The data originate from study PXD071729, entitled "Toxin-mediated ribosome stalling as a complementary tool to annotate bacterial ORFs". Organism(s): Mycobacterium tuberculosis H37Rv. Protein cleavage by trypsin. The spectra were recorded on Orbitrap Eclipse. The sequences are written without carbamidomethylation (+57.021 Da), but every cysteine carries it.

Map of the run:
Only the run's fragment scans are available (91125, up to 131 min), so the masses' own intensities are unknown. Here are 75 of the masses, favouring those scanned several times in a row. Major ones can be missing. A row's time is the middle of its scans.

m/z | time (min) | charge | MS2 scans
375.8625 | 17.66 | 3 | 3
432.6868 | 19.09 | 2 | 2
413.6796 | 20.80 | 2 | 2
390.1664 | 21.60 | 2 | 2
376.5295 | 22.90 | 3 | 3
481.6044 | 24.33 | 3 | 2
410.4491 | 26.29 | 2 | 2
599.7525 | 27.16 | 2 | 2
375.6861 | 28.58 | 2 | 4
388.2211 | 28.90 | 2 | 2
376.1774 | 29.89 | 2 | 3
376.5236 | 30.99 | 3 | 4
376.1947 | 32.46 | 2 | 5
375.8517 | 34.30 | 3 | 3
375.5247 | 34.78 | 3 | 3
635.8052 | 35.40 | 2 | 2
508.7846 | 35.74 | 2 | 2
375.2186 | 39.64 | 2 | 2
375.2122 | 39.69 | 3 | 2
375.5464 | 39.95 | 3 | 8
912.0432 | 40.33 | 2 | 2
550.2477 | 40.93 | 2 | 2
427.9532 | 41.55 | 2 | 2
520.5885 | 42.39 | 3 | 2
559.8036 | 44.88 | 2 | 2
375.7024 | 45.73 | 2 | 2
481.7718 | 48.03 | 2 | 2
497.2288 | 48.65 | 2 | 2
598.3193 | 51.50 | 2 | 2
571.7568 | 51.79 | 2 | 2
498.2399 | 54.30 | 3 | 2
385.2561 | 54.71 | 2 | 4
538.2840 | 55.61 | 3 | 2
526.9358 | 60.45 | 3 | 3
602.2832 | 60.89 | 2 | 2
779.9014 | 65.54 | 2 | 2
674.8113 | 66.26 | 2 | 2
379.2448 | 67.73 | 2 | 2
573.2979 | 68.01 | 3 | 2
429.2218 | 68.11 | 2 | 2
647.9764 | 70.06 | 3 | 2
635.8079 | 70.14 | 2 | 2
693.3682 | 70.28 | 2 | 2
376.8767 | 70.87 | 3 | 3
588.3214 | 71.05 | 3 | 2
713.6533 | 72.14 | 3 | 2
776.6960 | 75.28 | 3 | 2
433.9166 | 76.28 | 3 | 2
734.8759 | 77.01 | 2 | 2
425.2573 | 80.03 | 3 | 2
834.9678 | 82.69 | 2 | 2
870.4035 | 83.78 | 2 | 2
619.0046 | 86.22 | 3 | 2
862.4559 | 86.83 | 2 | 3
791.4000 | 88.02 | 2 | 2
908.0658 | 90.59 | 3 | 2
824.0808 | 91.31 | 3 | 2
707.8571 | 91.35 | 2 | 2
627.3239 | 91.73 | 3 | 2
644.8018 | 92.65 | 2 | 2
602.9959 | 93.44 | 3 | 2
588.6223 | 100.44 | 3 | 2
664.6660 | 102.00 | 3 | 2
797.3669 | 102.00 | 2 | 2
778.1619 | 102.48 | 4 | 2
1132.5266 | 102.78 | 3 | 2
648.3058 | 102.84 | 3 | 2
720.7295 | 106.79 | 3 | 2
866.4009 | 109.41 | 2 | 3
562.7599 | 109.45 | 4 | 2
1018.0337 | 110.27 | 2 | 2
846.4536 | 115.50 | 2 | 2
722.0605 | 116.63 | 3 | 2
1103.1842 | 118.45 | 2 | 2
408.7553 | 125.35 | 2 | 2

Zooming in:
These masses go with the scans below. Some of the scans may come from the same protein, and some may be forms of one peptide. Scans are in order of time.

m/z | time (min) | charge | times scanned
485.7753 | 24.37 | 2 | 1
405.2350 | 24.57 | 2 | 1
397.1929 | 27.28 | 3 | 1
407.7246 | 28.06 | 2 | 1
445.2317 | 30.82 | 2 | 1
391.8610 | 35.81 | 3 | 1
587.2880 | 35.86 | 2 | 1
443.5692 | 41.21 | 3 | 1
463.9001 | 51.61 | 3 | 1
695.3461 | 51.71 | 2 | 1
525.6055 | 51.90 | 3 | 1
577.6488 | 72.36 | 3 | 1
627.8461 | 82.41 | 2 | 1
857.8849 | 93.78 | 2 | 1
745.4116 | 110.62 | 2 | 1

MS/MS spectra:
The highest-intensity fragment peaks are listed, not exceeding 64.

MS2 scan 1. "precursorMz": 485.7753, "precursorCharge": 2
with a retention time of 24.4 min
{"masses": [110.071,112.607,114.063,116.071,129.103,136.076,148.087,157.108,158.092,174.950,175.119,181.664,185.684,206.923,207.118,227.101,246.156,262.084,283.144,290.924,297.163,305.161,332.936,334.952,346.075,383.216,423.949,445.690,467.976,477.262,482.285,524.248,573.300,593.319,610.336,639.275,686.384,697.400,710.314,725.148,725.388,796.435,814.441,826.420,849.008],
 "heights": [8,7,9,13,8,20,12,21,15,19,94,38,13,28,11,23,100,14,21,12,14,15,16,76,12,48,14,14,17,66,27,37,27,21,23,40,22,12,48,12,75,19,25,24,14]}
Peak identities:
- y1, 175.119
- y2, 246.156
- y5, 573.300
- y6, 686.384
- y7, 814.441
- b6, 725.388
- b7, 796.435
- y1-18, 157.108
- y1-17, 158.092
- a6, 697.400
- prec-17^2+, 477.262
Peptide call: RQIPTEAR (99%)
Protein: Conserved protein (Rv1191, O05293)

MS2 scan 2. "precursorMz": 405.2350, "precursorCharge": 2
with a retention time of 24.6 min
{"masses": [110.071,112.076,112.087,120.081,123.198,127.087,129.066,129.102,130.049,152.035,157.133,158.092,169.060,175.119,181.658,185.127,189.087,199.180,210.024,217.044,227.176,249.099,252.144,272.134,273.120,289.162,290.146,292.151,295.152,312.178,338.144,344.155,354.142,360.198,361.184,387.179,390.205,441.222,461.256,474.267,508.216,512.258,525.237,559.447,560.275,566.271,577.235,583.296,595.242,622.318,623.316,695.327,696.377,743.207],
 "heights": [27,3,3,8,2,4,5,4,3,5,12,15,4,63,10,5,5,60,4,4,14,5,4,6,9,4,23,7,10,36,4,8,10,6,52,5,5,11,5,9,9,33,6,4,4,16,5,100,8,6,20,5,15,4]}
Peak identities:
- y1, 175.119
- y2, 312.178
- y3, 441.222
- y4, 512.258
- y5, 583.296
- y5^2+, 292.151
- y6, 696.377
- b2, 227.176
- y1-17, 158.092
- y2-17, 295.152
- y5-17, 566.271
- a2, 199.180
- int LA-28, 157.133
- int LA, 185.127
- int AEH, 338.144
- immonium H, 110.071
- immonium R-17, 112.087
Peptide call: LLAAEHR (99%)
Protein: Anthranilate synthase component 1 (trpE, P9WFX3)

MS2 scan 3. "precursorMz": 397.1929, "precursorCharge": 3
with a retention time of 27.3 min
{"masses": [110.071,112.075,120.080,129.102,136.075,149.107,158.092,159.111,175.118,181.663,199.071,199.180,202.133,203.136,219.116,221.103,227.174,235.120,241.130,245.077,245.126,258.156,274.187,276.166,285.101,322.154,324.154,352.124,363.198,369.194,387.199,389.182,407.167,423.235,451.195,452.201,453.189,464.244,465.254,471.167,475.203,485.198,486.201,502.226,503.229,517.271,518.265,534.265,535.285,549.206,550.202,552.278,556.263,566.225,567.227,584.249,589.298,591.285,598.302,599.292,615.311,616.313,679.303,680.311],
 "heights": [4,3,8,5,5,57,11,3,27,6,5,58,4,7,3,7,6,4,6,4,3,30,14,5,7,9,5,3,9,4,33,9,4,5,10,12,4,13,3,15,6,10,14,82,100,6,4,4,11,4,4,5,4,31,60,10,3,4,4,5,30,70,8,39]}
Peak identities:
- y1, 175.118
- y3, 363.198
- y4, 464.244
- y5, 535.285
- b2, 285.101
- b4, 471.167
- b5, 584.249
- y1-17, 158.092
- y2-17, 245.126
- y5-18, 517.271
- y6-17, 589.298
- b2-64, 221.103
- b4-64, 407.167
- b6-64, 591.285
- immonium H, 110.071
Peptide call: M(+15.99)HADLAATTSR (90%)
Protein: Anthranilate synthase component 1 (trpE, P9WFX3)

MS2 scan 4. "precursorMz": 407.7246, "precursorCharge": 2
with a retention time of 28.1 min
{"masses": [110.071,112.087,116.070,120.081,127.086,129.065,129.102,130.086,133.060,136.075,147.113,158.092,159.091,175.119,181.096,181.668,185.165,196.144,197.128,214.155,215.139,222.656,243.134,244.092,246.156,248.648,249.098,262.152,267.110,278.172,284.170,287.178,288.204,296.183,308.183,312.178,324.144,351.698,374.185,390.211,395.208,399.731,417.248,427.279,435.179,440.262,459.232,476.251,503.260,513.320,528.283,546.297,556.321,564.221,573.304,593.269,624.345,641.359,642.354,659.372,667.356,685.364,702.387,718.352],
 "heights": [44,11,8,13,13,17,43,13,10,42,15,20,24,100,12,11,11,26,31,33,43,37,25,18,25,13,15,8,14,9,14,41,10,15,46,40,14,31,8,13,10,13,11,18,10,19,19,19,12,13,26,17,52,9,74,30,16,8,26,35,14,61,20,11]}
Against scan 1, this peptide measures about 156.10 Da lighter. Recurring here: scan 1's y1, y2 and y5.
Peak identities:
- y1, 175.119
- y2, 246.156
- y4, 476.251
- y5, 573.304
- y1-17, 158.092
- a2, 214.155
- immonium R-17, 112.087
Peptide call: QIPTEAR (85%)
Protein: Conserved protein (Rv1191, O05293)

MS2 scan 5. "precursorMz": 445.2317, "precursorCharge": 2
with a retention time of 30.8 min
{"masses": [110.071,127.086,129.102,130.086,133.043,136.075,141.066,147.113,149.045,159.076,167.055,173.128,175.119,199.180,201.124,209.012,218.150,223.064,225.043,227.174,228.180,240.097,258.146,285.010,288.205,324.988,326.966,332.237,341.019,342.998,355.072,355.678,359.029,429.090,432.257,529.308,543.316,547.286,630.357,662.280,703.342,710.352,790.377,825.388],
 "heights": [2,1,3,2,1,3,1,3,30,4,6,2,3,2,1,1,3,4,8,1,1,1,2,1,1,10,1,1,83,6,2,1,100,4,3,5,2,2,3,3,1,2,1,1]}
Peak identities:
- y1, 175.119
- y4, 432.257
- y5, 529.308
- y6, 630.357
- immonium C(cam), 133.043
Peptide call: VCTPGTVR (90%)
Protein: Anthranilate synthase component 1 (trpE, P9WFX3)

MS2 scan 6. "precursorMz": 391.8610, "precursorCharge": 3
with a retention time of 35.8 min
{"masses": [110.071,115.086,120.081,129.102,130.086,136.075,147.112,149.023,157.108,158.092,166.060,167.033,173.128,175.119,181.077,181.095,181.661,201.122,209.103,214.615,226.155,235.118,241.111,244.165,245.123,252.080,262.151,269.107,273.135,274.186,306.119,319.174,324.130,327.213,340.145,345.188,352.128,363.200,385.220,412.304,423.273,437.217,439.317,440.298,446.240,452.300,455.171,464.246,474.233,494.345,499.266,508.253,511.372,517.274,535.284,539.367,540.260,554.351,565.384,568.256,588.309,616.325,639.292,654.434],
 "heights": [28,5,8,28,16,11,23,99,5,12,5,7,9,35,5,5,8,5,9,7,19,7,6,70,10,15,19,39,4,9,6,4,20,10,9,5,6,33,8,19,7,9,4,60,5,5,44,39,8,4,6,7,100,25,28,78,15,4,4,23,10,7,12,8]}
Compared with scan 3, the neutral mass is about 16.00 Da lighter. The peaks in common include scan 3's y1, y3, y4 and y5. Shifted by that mass: scan 3's b2 to 269.107, b4 to 455.171, b5 to 568.256.
Peak identities:
- y1, 175.119
- y2, 262.151
- y3, 363.200
- y4, 464.246
- y5, 535.284
- b2, 269.107
- b3, 340.145
- b4, 455.171
- b5, 568.256
- b6, 639.292
- y1-18, 157.108
- y1-17, 158.092
- y2-17, 245.123
- y3-18, 345.188
- y4-18, 446.240
- y5-18, 517.274
- y6-18, 588.309
- a2, 241.111
- a5, 540.260
- int HAD, 324.130
- int HADL, 437.217
- immonium H, 110.071
Peptide call: MHADLAATTSR (99%)
Protein: Anthranilate synthase component 1 (trpE, P9WFX3)

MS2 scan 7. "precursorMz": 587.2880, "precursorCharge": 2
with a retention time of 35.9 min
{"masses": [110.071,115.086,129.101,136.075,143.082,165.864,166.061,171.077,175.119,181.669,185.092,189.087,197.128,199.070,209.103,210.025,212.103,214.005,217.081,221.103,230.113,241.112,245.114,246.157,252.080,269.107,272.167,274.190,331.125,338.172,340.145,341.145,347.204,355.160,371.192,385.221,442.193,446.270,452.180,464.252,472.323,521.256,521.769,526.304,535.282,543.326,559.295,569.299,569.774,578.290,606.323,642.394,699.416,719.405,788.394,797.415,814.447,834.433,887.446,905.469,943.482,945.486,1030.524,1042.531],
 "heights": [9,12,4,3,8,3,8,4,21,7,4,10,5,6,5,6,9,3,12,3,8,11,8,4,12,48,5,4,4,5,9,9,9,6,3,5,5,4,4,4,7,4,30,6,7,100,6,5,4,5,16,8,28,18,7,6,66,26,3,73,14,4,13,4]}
The same neutral mass as scan 6, in a different charge state and at about the same time. Shared peaks include that scan's b2, b3, y1, y4 and y5.
Peak identities:
- y1, 175.119
- y4, 464.252
- y5, 535.282
- y6, 606.323
- y7, 719.405
- y8, 834.433
- y9, 905.469
- y10, 1042.531
- y10^2+, 521.769
- b2, 269.107
- b3, 340.145
- a2, 241.112
- prec-18^2+, 578.290
- int ADLA, 371.192
- immonium H, 110.071
Peptide call: MHADLAATTSR (99%)
Protein: Anthranilate synthase component 1 (trpE, P9WFX3)
Probably co-isolated: AASENGVPVTAR/2 at m/z 586.31, with b2 143.082, b3 230.113, y2 246.157, y3 347.204, y4 446.270, y5 543.326, y6 642.394, y7 699.416

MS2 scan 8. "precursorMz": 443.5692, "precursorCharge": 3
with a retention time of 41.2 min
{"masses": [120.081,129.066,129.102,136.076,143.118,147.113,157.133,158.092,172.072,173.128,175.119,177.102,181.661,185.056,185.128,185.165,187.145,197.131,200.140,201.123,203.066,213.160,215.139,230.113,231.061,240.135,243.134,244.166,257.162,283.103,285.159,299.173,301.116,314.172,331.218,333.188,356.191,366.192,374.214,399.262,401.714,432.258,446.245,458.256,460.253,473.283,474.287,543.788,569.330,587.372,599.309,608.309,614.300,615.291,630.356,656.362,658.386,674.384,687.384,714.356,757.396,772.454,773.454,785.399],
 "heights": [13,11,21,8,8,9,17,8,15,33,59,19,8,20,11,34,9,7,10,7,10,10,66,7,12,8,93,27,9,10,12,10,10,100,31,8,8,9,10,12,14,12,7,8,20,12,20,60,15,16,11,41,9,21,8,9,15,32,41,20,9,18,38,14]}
Peak identities:
- y1, 175.119
- y2, 331.218
- y3, 446.245
- y6^2+, 366.192
- y7^2+, 401.714
- y8^2+, 458.256
- y10^2+, 543.788
- y11^2+, 608.309
- b2, 243.134
- y1-17, 158.092
- y5-18, 614.300
- y5-17, 615.291
- y6-17, 714.356
- y7-17, 785.399
- y11-18^2+, 599.309
- a2, 215.139
- int EGN-18, 283.103
- int NIA, 299.173
- int EGN, 301.116
- int GNIA, 356.191
Peptide call: LEGNIAVGEDRR (99%)
Protein: Conserved protein (Rv1191, O05293)

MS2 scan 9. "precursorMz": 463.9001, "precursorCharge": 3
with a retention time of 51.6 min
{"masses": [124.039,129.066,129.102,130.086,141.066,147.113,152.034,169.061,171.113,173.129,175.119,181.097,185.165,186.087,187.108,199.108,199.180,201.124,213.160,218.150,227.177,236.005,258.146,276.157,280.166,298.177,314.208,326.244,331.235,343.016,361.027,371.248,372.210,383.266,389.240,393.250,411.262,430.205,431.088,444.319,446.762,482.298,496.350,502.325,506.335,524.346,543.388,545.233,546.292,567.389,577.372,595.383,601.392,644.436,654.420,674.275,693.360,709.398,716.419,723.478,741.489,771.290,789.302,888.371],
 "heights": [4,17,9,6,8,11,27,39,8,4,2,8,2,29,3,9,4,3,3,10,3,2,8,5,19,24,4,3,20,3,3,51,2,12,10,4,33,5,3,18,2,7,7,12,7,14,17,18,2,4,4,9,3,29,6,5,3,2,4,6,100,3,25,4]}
Peak identities:
- y1, 147.113
- y2, 276.157
- y3, 389.240
- y4, 502.325
- y5, 601.392
- y6, 716.419
- b4, 430.205
- b5, 545.233
- b6, 674.275
- b7, 789.302
- b8, 888.371
- y1-18, 129.102
- y1-17, 130.086
- y2-18, 258.146
- y3-17, 372.210
- b7-18, 771.290
Peptide call: GRTDDEDVLLEK (99%)
Protein: Anthranilate synthase component 1 (trpE, P9WFX3)
Probably co-isolated: GQPTVILAK/2 at m/z 463.79, with b2 186.087, y2 218.150, y3 331.235, y4 444.319, y5 543.388, y6 644.436, y7 741.489

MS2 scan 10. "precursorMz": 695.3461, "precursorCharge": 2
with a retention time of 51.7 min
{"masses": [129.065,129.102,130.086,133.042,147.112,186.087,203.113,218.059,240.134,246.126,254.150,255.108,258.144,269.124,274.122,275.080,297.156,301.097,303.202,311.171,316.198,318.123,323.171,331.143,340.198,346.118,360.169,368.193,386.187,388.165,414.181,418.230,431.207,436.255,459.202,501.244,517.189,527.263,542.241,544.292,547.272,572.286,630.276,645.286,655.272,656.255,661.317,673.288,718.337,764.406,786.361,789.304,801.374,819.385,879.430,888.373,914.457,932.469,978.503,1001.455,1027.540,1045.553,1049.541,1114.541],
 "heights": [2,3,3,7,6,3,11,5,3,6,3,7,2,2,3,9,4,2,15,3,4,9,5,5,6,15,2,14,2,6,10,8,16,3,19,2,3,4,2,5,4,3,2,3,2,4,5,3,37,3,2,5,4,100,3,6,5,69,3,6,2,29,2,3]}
Same neutral mass as scan 9, at another charge and at about the same time. Shared peaks include scan 9's b7, b8 and y1.
Peak identities:
- y1, 147.112
- b7, 789.304
- b8, 888.373
- b9, 1001.455
- b10, 1114.541
- y1-18, 129.102
- y1-17, 130.086
- y2-18, 258.144
Peptide call: GRTDDEDVLLEK (90%)
Protein: Anthranilate synthase component 1 (trpE, P9WFX3)
Probably co-isolated: AGGCLITGNEDGVK/2 at m/z 695.84, with b2 129.065, b3 186.087, y3 303.202, b4 346.118, y4 418.230, b5 459.202, y5 547.272, b6 572.286, y6 661.317, y7 718.337, y8 819.385, y9 932.469, y10 1045.553

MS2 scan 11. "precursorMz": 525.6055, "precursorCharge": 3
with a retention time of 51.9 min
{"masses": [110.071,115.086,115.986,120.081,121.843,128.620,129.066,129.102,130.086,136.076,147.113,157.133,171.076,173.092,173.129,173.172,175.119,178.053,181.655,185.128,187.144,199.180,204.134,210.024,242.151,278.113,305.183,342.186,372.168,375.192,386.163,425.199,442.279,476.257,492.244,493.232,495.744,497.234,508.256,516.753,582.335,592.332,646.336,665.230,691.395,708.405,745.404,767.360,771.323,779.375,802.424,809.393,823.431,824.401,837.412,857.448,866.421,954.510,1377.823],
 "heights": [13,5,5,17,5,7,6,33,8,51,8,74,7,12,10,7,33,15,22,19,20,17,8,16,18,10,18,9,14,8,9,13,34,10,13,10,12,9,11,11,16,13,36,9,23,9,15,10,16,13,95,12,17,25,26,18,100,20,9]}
Peak identities:
- y1, 147.113
- y2, 204.134
- y3, 305.183
- y6, 592.332
- y7, 691.395
- b6, 771.323
- b6^2+, 386.163
- b8^2+, 492.244
- y1-18, 129.102
- y1-17, 130.086
- immonium H, 110.071
- immonium Y, 136.076
Peptide call: YSHVM(+15.99)HLVSTVTGK (90%)
Protein: Anthranilate synthase component 1 (trpE, P9WFX3)

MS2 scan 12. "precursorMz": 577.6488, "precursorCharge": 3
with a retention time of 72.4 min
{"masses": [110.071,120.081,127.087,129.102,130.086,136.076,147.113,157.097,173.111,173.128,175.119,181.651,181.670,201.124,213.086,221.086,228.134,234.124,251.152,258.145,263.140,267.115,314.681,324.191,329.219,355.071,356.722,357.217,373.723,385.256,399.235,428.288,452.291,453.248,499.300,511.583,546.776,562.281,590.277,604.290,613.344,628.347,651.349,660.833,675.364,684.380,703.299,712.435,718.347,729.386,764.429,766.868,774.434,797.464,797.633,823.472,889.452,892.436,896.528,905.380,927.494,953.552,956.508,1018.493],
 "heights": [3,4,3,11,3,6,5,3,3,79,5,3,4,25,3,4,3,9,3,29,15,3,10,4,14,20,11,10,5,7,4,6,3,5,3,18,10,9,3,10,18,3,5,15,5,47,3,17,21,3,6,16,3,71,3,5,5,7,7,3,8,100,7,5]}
Peak identities: none
Peptide call: no peptide assigned
Seems to contain ions of: TVGVLANNPLR/2 at m/z 577.34, with y1 175.119, b2 201.124, b3 258.145, y3 385.256, y4 499.300, y5 613.344, y6 684.380, y7 797.464, y8 896.528, y9 953.552

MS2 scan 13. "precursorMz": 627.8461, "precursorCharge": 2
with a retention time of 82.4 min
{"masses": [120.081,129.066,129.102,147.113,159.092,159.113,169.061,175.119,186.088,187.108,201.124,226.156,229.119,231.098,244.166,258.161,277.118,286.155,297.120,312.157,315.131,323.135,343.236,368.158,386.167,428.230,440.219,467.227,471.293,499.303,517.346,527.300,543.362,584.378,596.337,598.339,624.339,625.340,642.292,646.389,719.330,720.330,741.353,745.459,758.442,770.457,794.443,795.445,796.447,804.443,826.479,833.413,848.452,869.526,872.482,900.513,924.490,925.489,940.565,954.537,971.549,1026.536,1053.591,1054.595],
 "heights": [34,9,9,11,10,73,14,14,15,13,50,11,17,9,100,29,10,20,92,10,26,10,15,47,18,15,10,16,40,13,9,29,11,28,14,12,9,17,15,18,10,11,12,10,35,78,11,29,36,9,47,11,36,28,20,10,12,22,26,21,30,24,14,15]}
Peak identities:
- y1, 147.113
- y2, 244.166
- y3, 343.236
- y5, 471.293
- y6, 584.378
- y7, 770.457
- y8, 869.526
- y9, 940.565
- b3, 315.131
- b4, 386.167
- y1-18, 129.102
- y2-18, 226.156
- b2-18, 169.061
- b3-18, 297.120
- b4-18, 368.158
- b5-18, 467.227
- int WLGA, 428.230
- immonium W, 159.092
Peptide call: EGQAVWLGAVPK (99%)
Protein: Anthranilate synthase component 1 (trpE, P9WFX3)

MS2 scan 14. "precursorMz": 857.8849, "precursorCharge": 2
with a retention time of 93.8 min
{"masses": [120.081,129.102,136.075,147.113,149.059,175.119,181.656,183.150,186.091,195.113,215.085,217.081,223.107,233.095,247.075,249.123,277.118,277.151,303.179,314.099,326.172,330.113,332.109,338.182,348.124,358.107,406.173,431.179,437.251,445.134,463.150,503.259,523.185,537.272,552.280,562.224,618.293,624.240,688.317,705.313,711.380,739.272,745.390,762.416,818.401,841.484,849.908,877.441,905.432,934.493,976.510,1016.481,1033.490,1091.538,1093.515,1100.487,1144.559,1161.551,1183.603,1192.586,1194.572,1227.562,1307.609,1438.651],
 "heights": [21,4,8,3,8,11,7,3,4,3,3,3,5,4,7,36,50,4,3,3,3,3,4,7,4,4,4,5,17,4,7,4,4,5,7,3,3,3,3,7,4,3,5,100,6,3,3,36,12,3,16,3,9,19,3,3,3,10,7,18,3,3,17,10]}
Peak identities:
- y1, 175.119
- y2, 338.182
- y3, 437.251
- y4, 552.280
- y6, 762.416
- y7, 877.441
- y8, 976.510
- y9, 1091.538
- y10, 1192.586
- y11, 1307.609
- y12, 1438.651
- b2, 277.118
- b4, 523.185
- y6-17, 745.390
- y9-18^2+, 537.272
- a2, 249.123
- int DT, 217.081
- int MD, 247.075
- int DTD-18, 314.099
- int DPI, 326.172
- int MDT-18, 330.113
- int DTD, 332.109
- int MDT, 348.124
- int DTDV, 431.179
- int MDTD, 463.150
- immonium F, 120.081
- immonium Y, 136.075
Peptide call: FEMDTDVDPIDVYR (99%)
Protein: Anthranilate synthase component 1 (trpE, P9WFX3)

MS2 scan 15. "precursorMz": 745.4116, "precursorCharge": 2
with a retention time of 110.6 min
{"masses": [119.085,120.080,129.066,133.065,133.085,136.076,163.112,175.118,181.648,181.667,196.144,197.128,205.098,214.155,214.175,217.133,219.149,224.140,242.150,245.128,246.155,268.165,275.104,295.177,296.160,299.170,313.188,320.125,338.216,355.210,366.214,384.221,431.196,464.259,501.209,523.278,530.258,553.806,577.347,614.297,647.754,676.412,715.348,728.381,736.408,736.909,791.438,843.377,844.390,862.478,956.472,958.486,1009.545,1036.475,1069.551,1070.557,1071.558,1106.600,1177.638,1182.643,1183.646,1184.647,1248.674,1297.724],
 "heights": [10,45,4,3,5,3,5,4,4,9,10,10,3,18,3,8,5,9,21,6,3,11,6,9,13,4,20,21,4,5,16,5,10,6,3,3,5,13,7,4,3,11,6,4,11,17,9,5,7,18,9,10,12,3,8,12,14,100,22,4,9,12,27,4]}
Peak identities:
- y1, 175.118
- y2, 246.155
- y4, 464.259
- y5, 577.347
- y6, 676.412
- y7, 791.438
- y8, 862.478
- y9, 1009.545
- y10, 1106.600
- y10^2+, 553.806
- y11, 1177.638
- y12, 1248.674
- b2, 242.150
- b3, 313.188
- b4, 384.221
- b2-18, 224.140
- b3-18, 295.177
- b3-17, 296.160
- b4-18, 366.214
- a2, 214.155
- prec-18^2+, 736.408
- prec-17^2+, 736.909
- int PF-28, 217.133
- int PF, 245.128
- int PFADV, 530.258
- immonium F, 120.080
Peptide call: QLAAPFADVIAFAR (99%)
Protein: Conserved protein (Rv1191, O05293)
Probably co-isolated: DGFVFGEGGALLLIETEEHAK/3 at m/z 744.71, with b3 320.125, y3 355.210, y8 956.472, y9 1069.551, y10 1182.643

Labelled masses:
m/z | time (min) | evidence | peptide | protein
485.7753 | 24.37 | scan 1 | RQIPTEAR | Conserved protein (O05293)
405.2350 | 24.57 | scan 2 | LLAAEHR | trpE
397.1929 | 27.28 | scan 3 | M(+15.99)HADLAATTSR | trpE
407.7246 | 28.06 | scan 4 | QIPTEAR | Conserved protein (O05293)
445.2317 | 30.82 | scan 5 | VCTPGTVR | trpE
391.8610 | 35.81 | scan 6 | MHADLAATTSR | trpE
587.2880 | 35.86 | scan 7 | MHADLAATTSR | trpE
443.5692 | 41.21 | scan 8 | LEGNIAVGEDRR | Conserved protein (O05293)
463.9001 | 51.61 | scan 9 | GRTDDEDVLLEK | trpE
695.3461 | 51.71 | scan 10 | GRTDDEDVLLEK | trpE
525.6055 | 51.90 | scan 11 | YSHVM(+15.99)HLVSTVTGK | trpE
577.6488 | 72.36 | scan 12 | unassigned | -
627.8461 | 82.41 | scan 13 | EGQAVWLGAVPK | trpE
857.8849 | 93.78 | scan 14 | FEMDTDVDPIDVYR | trpE
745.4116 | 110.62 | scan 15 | QLAAPFADVIAFAR | Conserved protein (O05293)

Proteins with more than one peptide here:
- Scans 1, 4, 8 and 15: 4 peptides of Conserved protein (Rv1191, O05293). These scans cover residues 10-21, 46-53 and 218-231 of its 304 residues.
- Scans 2, 3, 5, 6, 7, 9, 10, 11, 13 and 14: 7 peptides of Anthranilate synthase component 1 (trpE, P9WFX3). These scans cover residues 1-11, 16-22, 81-92, 261-274, 329-340, 366-373 and 383-396 of its 516 residues.